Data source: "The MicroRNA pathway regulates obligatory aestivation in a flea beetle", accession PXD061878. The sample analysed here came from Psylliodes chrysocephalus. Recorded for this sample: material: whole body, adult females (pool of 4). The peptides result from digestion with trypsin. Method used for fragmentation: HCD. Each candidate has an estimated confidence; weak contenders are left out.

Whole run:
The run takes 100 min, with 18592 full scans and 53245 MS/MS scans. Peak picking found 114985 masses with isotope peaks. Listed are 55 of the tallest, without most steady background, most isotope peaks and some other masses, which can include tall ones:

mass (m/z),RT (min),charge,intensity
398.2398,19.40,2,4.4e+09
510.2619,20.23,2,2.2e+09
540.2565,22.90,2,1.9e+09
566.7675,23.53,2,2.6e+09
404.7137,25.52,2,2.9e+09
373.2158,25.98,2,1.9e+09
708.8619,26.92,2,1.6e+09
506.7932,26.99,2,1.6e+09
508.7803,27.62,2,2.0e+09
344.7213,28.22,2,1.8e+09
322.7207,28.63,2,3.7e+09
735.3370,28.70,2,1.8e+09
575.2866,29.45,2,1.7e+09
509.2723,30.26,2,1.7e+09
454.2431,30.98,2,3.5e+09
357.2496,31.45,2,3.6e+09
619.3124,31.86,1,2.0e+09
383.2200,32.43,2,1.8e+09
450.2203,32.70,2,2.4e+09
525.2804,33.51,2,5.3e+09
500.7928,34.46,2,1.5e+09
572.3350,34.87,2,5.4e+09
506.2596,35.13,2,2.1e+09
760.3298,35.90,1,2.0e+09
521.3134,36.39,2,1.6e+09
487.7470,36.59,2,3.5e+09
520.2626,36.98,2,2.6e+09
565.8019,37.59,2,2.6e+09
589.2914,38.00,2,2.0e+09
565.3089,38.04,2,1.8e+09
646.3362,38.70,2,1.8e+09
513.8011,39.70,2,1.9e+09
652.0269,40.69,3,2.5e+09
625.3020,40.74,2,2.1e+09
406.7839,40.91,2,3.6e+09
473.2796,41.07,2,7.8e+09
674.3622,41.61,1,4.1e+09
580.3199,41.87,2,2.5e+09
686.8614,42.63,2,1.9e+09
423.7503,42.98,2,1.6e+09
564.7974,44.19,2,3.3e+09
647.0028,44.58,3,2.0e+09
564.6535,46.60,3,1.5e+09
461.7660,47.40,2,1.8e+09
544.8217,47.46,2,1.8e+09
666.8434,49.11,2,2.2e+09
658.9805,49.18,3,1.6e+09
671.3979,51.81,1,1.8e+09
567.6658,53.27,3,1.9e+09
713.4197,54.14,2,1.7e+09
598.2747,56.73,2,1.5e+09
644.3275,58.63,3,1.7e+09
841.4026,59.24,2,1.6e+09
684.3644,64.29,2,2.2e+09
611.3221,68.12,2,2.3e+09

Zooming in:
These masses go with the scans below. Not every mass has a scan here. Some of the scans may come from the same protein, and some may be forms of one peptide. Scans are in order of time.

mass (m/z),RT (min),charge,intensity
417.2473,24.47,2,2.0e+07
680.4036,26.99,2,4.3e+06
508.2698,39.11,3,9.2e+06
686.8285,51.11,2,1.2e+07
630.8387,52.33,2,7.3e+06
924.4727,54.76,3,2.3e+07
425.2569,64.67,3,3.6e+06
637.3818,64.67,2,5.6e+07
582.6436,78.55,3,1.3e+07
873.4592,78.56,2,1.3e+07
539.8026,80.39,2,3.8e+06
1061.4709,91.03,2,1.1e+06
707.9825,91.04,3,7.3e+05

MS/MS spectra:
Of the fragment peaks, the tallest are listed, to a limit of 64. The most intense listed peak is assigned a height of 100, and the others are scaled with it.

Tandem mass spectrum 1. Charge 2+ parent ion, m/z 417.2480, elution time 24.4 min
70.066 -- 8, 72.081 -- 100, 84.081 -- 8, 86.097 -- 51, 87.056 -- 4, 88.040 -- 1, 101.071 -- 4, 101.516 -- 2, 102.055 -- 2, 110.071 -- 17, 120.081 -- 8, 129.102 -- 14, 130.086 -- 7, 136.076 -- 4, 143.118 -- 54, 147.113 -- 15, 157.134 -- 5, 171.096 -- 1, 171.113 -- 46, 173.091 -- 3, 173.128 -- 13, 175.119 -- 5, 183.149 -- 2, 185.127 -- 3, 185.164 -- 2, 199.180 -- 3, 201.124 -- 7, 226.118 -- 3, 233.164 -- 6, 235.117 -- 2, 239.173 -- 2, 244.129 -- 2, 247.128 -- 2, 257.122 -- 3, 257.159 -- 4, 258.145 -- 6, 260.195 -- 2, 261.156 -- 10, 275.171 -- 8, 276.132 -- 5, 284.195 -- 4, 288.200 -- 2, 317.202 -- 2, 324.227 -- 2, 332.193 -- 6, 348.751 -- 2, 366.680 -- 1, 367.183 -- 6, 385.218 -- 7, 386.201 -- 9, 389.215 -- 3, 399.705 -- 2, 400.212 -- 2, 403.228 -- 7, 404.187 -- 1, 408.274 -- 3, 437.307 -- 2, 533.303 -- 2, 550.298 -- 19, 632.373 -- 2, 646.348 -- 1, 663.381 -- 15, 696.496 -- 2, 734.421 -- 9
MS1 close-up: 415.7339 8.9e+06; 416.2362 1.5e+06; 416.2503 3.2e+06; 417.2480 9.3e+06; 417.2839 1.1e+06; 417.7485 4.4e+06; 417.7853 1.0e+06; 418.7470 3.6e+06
Matches:
1. VALFQQK | 99%
Source protein: CN hydrolase domain-containing protein (PSYICH_LOCUS4719, A0A9P0G8M2)
Fragment ions:
mz,ion
72.081,immonium V
143.118,a2
86.097,immonium L/I
171.113,b2
550.298,y4
147.113,y1
663.381,y5
129.102,y1-H2O
734.421,y6
386.201,y3-NH3
120.081,immonium F
275.171,y2
84.081,immonium K-NH3
130.086,y1-NH3
385.218,y3-H2O
403.228,y3
258.145,y2-NH3
332.193,y5^2
157.134,internal-AL-CO
276.132,internal-FQ
101.071,immonium Q
284.195,b3
257.159,y2-H2O
185.127,internal-AL
389.215,internal-LFQ
257.122,internal-QQ
646.348,y5-NH3

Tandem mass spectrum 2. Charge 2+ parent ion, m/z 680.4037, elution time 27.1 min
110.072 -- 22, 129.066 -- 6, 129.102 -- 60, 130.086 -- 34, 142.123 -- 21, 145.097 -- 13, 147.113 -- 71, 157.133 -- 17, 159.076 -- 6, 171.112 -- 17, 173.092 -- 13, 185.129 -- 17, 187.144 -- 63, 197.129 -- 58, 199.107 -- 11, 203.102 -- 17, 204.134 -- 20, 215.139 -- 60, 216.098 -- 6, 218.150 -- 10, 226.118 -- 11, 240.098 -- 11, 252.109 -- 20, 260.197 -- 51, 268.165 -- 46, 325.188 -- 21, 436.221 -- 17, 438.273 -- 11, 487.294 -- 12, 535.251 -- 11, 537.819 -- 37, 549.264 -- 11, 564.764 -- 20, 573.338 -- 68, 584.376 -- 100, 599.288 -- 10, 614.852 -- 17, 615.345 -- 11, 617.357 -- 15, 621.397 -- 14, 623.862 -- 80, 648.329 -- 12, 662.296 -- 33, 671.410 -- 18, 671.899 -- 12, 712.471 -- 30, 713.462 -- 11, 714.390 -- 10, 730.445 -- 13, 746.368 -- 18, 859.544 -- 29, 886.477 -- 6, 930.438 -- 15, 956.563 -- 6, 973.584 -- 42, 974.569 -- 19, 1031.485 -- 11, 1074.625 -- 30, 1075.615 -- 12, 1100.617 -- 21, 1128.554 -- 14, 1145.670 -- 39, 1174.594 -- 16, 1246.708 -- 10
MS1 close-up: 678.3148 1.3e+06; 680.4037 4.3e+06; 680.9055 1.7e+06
Matches:
1. ITATNFKPQVIK | 99%
Source protein: CN hydrolase domain-containing protein (PSYICH_LOCUS4719, A0A9P0G8M2)
Fragment ions:
mz,ion
584.376,y5
623.862,y11^2
147.113,y1
573.338,y10^2
187.144,a2
129.102,y1-H2O
215.139,b2
197.129,b2-H2O
260.197,y2
268.165,b3-H2O
973.584,y8
1145.670,y10
537.819,y9^2
130.086,y1-NH3
712.471,y6
1074.625,y9
859.544,y7
1100.617,b10
325.188,internal-PQV
614.852,y11-H2O^2
145.097,internal-TA-CO
173.092,internal-TA
648.329,b6
487.294,y8^2
226.118,internal-PQ
615.345,y11-NH3^2
438.273,internal-PQVI
1246.708,y11
956.563,y8-NH3
216.098,internal-TN

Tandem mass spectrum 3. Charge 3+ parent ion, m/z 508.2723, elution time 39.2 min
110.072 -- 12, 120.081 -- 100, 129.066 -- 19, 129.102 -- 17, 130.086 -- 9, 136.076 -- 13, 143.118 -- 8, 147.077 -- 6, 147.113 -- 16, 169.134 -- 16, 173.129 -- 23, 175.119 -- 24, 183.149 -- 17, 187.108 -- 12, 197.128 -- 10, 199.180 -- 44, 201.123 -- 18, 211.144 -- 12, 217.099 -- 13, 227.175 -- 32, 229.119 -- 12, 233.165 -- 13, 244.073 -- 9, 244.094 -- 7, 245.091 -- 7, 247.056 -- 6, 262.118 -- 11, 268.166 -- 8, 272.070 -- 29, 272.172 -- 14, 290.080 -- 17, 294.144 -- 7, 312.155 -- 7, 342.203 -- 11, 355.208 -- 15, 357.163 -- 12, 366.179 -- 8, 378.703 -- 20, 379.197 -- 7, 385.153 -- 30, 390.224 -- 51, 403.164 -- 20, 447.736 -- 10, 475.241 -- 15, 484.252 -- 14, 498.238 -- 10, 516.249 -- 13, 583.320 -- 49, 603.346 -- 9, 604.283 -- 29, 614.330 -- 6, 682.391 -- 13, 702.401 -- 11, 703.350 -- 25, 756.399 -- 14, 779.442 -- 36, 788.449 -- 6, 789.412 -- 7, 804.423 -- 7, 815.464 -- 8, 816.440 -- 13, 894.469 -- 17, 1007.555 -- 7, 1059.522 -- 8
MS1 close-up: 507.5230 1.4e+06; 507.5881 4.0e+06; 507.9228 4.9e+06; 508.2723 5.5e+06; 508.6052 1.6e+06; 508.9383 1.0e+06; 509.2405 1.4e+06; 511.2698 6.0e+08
Matches:
1. EC[Carbamidomethyl]ILIDPVVEHAK | 90%
Source protein: Persulfide dioxygenase ETHE1, mitochondrial (PSYICH_LOCUS4897, A0A9P0CHT2)
Fragment ions:
mz,ion
390.224,y7^2
583.320,y5
779.442,y7
385.153,b3-H2O
272.070,b2-H2O
403.164,b3
201.123,y2-NH3
290.080,b2
894.469,y8
129.102,y1-H2O
147.113,y1
355.208,y3
484.252,y4
682.391,y6
516.249,b4
110.072,immonium H
342.203,internal-LID
447.736,y8^2
498.238,b4-H2O
130.086,y1-NH3
366.179,internal-VEH
312.155,internal-DPV
1007.555,y9

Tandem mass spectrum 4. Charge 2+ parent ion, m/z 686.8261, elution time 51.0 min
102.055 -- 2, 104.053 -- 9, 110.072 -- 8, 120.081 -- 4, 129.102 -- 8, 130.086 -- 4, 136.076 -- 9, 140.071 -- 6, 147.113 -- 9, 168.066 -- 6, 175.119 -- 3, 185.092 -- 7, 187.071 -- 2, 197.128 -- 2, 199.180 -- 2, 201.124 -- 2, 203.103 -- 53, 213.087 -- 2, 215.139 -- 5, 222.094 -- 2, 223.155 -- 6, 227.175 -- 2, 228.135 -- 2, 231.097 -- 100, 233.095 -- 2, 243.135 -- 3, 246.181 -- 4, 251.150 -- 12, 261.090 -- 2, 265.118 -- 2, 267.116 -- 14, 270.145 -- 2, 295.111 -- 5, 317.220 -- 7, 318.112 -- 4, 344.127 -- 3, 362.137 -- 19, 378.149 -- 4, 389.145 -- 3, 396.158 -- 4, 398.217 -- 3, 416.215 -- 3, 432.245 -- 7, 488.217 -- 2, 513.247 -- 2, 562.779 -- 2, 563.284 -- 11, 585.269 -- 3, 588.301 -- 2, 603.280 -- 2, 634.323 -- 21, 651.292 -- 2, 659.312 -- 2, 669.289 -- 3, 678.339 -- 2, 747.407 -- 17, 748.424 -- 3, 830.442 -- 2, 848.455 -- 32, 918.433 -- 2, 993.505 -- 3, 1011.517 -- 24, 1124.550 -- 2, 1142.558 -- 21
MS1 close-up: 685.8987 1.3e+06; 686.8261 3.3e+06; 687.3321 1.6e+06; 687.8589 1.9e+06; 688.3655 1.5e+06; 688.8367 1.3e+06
Matches:
1. TEMYTLAMDAVK | 99%
Source protein: CN hydrolase domain-containing protein (PSYICH_LOCUS4719, A0A9P0G8M2)
Fragment ions:
mz,ion
231.097,b2
203.103,a2
848.455,y8
1011.517,y9
634.323,y6
1142.558,y10
362.137,b3
747.407,y7
267.116,internal-MY-CO
563.284,y5
136.076,immonium Y
147.113,y1
104.053,immonium M
129.102,y1-H2O
432.245,y4
317.220,y3
215.139,internal-TL
295.111,internal-MY
246.181,y2
396.158,internal-MYT
378.149,internal-MYT-H2O
130.086,y1-NH3
318.112,internal-AMD
344.127,b3-H2O
993.505,y9-H2O
416.215,y8-NH3^2
102.055,immonium E
562.779,y10-H2O^2
265.118,internal-YT
197.128,internal-TL-H2O
261.090,internal-EM
233.095,internal-EM-CO
213.087,b2-H2O
830.442,y8-H2O
187.071,internal-DA
1124.550,y10-H2O

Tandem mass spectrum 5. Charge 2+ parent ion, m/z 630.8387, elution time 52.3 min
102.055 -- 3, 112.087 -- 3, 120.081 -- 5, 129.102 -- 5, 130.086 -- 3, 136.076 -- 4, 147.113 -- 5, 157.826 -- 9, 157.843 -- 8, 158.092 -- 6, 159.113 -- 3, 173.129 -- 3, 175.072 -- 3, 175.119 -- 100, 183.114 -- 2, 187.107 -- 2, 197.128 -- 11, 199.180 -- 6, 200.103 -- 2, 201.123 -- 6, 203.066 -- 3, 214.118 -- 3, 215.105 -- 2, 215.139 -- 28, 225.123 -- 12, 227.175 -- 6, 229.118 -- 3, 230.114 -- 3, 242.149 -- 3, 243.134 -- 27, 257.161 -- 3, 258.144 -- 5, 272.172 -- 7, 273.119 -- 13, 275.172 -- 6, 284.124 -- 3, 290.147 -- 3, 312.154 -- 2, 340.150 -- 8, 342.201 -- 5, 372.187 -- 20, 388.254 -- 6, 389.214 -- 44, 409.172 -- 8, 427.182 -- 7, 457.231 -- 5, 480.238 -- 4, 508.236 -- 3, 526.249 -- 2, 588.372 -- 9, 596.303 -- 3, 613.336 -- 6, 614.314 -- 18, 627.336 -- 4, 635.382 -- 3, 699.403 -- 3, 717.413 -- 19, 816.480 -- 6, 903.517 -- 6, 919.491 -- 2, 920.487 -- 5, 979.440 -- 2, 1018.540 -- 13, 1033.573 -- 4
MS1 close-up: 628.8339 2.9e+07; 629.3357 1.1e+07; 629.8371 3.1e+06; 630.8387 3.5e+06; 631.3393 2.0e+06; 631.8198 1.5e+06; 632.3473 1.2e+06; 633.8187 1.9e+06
Matches:
1. ELDSVESLLQK | 99%
Source protein: CN hydrolase domain-containing protein (PSYICH_LOCUS4719, A0A9P0G8M2)
Fragment ions:
mz,ion
215.139,a2
243.134,b2
717.413,y6
1018.540,y9
225.123,b2-H2O
588.372,y5
340.150,b3-H2O
427.182,b4-H2O
388.254,y3
816.480,y7
903.517,y8
275.172,y2
147.113,y1
258.144,y2-NH3
129.102,y1-H2O
699.403,y6-H2O
102.055,a1
257.161,y2-H2O
130.086,y1-NH3
526.249,b5-H2O

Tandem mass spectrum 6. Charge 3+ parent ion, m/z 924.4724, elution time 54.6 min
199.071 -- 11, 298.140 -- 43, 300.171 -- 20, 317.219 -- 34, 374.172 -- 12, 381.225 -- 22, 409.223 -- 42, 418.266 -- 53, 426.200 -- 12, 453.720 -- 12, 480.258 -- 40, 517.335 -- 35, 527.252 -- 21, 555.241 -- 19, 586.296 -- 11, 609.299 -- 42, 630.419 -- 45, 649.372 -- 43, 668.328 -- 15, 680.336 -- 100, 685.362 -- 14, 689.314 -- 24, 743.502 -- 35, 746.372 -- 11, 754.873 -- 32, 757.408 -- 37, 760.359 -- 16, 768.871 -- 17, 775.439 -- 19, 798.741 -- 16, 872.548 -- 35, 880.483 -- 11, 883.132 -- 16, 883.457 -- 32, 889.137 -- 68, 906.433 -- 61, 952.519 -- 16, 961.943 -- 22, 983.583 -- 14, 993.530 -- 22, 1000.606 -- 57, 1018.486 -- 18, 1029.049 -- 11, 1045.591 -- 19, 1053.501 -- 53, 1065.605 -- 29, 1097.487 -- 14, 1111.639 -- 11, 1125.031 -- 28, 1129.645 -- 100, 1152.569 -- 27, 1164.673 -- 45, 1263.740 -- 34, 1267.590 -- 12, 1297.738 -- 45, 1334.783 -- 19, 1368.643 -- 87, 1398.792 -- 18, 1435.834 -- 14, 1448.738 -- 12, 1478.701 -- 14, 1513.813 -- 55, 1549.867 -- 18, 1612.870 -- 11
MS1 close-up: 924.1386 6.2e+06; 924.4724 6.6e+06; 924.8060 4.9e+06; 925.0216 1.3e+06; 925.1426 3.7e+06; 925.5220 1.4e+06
Matches:
1. DENFEERIWNTAVVIDNHGIVLGK with an M+3 precursor | 75%
2. DEN[Deamidated]FEERIWNTAVVIDNHGIVLGK with an M+2 precursor | 15%
Deamidation and a 13C precursor both add about 1 Da.
Source protein: CN hydrolase domain-containing protein (PSYICH_LOCUS4719, A0A9P0G8M2)
Fragment ions (first sequence):
mz,ion
1164.673,y11
317.219,y3
1263.740,y12
1065.605,y10
1334.783,y13
775.439,y15^2
1549.867,y15
952.519,y9
1435.834,y14

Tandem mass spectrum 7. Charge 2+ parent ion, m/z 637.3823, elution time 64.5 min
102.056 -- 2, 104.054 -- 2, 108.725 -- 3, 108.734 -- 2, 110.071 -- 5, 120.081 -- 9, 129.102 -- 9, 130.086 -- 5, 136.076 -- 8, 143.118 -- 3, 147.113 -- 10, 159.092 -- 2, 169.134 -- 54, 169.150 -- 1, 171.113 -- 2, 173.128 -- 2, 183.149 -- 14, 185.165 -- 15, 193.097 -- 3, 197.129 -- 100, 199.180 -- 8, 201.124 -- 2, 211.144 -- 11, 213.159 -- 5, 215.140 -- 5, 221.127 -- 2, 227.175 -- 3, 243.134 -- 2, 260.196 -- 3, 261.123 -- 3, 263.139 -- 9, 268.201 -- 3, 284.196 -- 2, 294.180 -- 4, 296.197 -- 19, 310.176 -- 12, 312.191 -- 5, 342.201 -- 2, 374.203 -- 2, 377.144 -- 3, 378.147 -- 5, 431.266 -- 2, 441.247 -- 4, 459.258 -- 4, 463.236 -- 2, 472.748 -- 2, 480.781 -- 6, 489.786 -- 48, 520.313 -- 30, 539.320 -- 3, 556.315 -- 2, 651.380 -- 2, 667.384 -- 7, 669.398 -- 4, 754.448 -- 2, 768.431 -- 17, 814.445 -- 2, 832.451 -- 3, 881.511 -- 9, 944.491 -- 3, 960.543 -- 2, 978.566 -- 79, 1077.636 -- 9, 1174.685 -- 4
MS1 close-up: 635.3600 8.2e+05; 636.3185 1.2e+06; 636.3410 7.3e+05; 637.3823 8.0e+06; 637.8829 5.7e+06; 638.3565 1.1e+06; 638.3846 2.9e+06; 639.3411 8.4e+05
Matches:
1. VPVPLTFPIYK | 99%
Source protein: CN hydrolase domain-containing protein (PSYICH_LOCUS4719, A0A9P0G8M2)
Fragment ions:
mz,ion
197.129,b2
978.566,y8
169.134,a2
489.786,y8^2
520.313,y4
296.197,b3
768.431,y6
183.149,internal-PL-CO
310.176,y2
211.144,internal-PL
147.113,y1
1077.636,y9
120.081,immonium F
129.102,y1-H2O
881.511,y7
136.076,immonium Y
667.384,y5
480.781,y8-H2O^2
130.086,y1-NH3
215.140,internal-LT
312.191,internal-PLT
459.258,internal-PLTF
1174.685,y10
294.180,internal-PVP
669.398,internal-PLTFPI
539.320,y9^2
268.201,a3
754.448,b7
556.315,internal-PLTFP

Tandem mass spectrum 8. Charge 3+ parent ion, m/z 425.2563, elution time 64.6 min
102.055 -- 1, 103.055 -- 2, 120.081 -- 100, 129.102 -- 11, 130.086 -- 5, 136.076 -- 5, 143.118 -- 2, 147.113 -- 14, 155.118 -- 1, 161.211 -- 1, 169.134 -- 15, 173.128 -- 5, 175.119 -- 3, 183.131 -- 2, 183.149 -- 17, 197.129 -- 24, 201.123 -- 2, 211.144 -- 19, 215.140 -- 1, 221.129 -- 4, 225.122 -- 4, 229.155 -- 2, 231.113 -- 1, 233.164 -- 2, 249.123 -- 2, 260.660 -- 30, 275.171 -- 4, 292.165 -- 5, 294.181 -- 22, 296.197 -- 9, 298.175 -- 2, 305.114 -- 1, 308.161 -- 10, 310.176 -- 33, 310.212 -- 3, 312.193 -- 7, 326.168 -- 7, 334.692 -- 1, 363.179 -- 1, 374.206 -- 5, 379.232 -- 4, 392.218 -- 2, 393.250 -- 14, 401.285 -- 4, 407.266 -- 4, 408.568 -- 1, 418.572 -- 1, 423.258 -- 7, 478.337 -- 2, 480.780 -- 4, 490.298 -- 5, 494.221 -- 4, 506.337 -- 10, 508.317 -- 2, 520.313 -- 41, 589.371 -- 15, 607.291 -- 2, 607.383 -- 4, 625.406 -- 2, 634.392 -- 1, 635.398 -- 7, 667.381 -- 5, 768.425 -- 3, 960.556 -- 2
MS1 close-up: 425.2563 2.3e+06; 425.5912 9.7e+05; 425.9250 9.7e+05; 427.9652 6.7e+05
Same neutral mass as scan 7, at another charge and at about the same time. Shared peaks include that scan's b2, b3, y1, y2, y4, y5 and y6.
Matches:
1. VPVPLTFPIYK | 99%
Source protein: CN hydrolase domain-containing protein (PSYICH_LOCUS4719, A0A9P0G8M2)
Fragment ions:
mz,ion
120.081,immonium F
520.313,y4
310.176,y2
260.660,y4^2
197.129,b2
294.181,internal-PVP
211.144,internal-PL
183.149,internal-PL-CO
589.371,b6-H2O
169.134,a2
147.113,y1
393.250,b4
129.102,y1-H2O
506.337,b5
296.197,b3
312.193,internal-PLT
423.258,y3
136.076,immonium Y
667.381,y5
374.206,internal-PIY
130.086,y1-NH3
292.165,y2-H2O
607.383,b6
480.780,y8-H2O^2
407.266,internal-PVPL
221.129,internal-TF-CO
768.425,y6
310.212,internal-VPL
960.556,y8-H2O
478.337,a5
249.123,internal-TF
215.140,internal-LT
231.113,internal-TF-H2O

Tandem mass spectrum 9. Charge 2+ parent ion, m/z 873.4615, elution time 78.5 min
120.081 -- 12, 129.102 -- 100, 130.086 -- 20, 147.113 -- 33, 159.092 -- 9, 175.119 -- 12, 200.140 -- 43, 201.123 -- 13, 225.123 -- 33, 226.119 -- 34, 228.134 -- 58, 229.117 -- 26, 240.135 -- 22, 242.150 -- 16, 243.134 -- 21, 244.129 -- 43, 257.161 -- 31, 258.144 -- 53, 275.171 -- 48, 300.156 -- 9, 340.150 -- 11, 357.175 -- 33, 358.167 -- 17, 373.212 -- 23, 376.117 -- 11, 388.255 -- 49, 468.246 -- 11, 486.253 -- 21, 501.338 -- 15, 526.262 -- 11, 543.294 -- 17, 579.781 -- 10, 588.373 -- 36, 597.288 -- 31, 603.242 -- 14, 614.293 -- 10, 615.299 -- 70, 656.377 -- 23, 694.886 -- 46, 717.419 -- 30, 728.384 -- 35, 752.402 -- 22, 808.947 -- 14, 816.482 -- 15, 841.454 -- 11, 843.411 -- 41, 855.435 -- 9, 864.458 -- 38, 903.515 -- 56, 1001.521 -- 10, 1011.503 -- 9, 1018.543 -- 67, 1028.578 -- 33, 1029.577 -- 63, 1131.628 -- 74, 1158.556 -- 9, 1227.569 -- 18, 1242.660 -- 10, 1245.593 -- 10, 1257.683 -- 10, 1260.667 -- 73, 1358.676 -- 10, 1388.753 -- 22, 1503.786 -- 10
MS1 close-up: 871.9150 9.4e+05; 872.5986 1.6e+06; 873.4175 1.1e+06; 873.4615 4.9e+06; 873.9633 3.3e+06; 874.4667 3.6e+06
Against scan 5, this peptide measures about 485.25 Da heavier. Shared peaks include scan 5's y1, y2, y3, y5, y6, y7, y8 and y9. Moved by the same mass: scan 5's b2 to 728.384 (b6 here).
Matches:
1. [Acetyl]-SLDKELDSVESLLQK | 99%
Source protein: CN hydrolase domain-containing protein (PSYICH_LOCUS4719, A0A9P0G8M2)
Fragment ions:
mz,ion
129.102,y1-H2O
1131.628,y10
1260.667,y11
615.299,b5
1018.543,y9
903.515,y8
258.144,y2-NH3
388.255,y3
275.171,y2
694.886,y12^2
244.129,internal-DK
843.411,b7
864.458,prec-H2O^2
588.373,y5
728.384,b6
147.113,y1
225.123,b2-H2O
597.288,b5-H2O
257.161,y2-H2O
717.419,y6
229.117,internal-LD
1388.753,y12
752.402,y13^2
243.134,b2
486.253,b4
130.086,y1-NH3
1227.569,b11-H2O
242.150,internal-LQ
816.482,y7
501.338,y4
808.947,y14^2
201.123,internal-SL
468.246,b4-H2O
340.150,b3-H2O
1503.786,y13
1242.660,y11-H2O
1245.593,b11
579.781,b10^2
1001.521,y9-NH3
614.293,b11-H2O^2
1358.676,b12
1158.556,b10
1011.503,b9-H2O

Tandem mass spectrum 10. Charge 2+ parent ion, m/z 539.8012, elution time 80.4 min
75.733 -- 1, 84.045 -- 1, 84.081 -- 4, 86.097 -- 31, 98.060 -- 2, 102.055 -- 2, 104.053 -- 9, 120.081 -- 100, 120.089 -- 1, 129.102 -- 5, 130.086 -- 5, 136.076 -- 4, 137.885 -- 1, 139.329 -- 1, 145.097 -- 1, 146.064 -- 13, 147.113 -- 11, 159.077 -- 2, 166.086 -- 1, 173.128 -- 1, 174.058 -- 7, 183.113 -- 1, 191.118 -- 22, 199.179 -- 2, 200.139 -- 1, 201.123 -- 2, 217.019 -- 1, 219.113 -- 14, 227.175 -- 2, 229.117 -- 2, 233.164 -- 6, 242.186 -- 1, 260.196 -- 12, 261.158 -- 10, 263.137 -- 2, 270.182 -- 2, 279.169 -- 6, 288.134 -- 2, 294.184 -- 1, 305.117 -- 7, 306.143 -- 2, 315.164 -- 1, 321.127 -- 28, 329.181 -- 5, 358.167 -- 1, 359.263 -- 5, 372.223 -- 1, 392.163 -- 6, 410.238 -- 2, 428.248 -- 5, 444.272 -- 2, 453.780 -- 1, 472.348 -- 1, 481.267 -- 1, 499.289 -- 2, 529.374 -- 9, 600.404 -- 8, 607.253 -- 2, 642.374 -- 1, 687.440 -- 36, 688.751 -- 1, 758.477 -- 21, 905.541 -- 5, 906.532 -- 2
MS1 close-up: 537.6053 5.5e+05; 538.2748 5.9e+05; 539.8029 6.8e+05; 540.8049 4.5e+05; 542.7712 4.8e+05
Matches:
1. [Acetyl]-MFASAGLVLK | 99%
Source protein: Uncharacterized protein (PSYICH_LOCUS470, A0A9P0CH41)
Fragment ions:
mz,ion
120.081,immonium F
687.440,y7
86.097,immonium L/I
321.127,b2
191.118,internal-FA-CO
758.477,y8
219.113,internal-FA
146.064,a1
260.196,y2
147.113,y1
529.374,y5
104.053,immonium M
600.404,y6
174.058,b1
392.163,b3
905.541,y9
359.263,y3
130.086,y1-NH3
329.181,internal-SAGL
129.102,y1-H2O
84.081,immonium K-NH3
306.143,internal-FAS
444.272,y9-H2O^2
288.134,internal-FAS-H2O
159.077,internal-AS
607.253,b6
270.182,internal-GLV
242.186,y2-H2O
472.348,y4

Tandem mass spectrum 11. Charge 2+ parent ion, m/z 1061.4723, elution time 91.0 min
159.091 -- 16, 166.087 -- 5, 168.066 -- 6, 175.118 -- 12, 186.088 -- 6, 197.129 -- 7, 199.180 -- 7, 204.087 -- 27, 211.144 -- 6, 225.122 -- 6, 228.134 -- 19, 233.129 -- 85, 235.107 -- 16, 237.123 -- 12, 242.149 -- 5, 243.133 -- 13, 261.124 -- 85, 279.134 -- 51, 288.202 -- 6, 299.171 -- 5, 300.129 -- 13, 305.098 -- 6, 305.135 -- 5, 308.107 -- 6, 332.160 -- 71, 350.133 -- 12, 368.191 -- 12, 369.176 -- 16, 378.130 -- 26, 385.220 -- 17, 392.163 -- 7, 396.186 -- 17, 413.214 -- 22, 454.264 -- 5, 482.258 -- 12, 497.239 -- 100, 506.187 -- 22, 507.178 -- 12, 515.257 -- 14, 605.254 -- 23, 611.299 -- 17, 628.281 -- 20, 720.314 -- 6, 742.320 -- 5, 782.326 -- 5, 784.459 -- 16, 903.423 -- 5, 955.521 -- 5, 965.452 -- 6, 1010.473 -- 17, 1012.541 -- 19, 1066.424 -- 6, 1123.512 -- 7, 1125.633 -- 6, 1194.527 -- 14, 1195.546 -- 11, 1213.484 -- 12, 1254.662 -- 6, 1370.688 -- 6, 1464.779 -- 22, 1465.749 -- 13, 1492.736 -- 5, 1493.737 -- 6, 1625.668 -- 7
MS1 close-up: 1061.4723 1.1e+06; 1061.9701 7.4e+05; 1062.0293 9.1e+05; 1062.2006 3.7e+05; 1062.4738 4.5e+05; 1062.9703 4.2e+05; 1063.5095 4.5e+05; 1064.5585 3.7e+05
Matches:
1. GGANIFC[Carbamidomethyl]FQQAWNMPYAF | 99%
Source protein: CN hydrolase domain-containing protein (PSYICH_LOCUS4719, A0A9P0G8M2)
Fragment ions:
mz,ion
497.239,y4
332.160,internal-PYA
413.214,b5
628.281,y5
385.220,a5
396.186,b5-NH3
159.091,immonium W
1194.527,b11
300.129,b4
237.123,y2
1123.512,b10
392.163,internal-MPY
186.088,b3
720.314,b7
742.320,y6
299.171,internal-ANI
166.087,y1

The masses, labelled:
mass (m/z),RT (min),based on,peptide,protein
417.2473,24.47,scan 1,VALFQQK,CN hydrolase domain-containing protein (A0A9P0G8M2)
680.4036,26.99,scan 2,ITATNFKPQVIK,CN hydrolase domain-containing protein (A0A9P0G8M2)
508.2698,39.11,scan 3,EC[Carbamidomethyl]ILIDPVVEHAK,"Persulfide dioxygenase ETHE1, mitochondrial (A0A9P0CHT2)"
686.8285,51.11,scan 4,TEMYTLAMDAVK,CN hydrolase domain-containing protein (A0A9P0G8M2)
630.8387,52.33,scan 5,ELDSVESLLQK,CN hydrolase domain-containing protein (A0A9P0G8M2)
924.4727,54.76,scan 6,DENFEERIWNTAVVIDNHGIVLGK with an M+3 precursor (uncertain),CN hydrolase domain-containing protein (A0A9P0G8M2)
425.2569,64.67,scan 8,VPVPLTFPIYK,CN hydrolase domain-containing protein (A0A9P0G8M2)
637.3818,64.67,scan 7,VPVPLTFPIYK,CN hydrolase domain-containing protein (A0A9P0G8M2)
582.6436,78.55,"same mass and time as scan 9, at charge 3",[Acetyl]-SLDKELDSVESLLQK,CN hydrolase domain-containing protein (A0A9P0G8M2)
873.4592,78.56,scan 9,[Acetyl]-SLDKELDSVESLLQK,CN hydrolase domain-containing protein (A0A9P0G8M2)
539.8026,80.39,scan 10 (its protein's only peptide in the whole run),[Acetyl]-MFASAGLVLK,Uncharacterized protein (A0A9P0CH41) (rests on one peptide)
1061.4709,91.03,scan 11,GGANIFC[Carbamidomethyl]FQQAWNMPYAF,CN hydrolase domain-containing protein (A0A9P0G8M2)
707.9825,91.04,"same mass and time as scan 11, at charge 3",GGANIFC[Carbamidomethyl]FQQAWNMPYAF,CN hydrolase domain-containing protein (A0A9P0G8M2)

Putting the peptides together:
- Scans 1, 2, 4, 5, 6, 7, 8, 9 and 11: 8 peptides of CN hydrolase domain-containing protein (PSYICH_LOCUS4719, A0A9P0G8M2). These scans cover residues 2-16, 74-91, 94-105, 110-127, 170-193 and 373-384 of its 392 residues.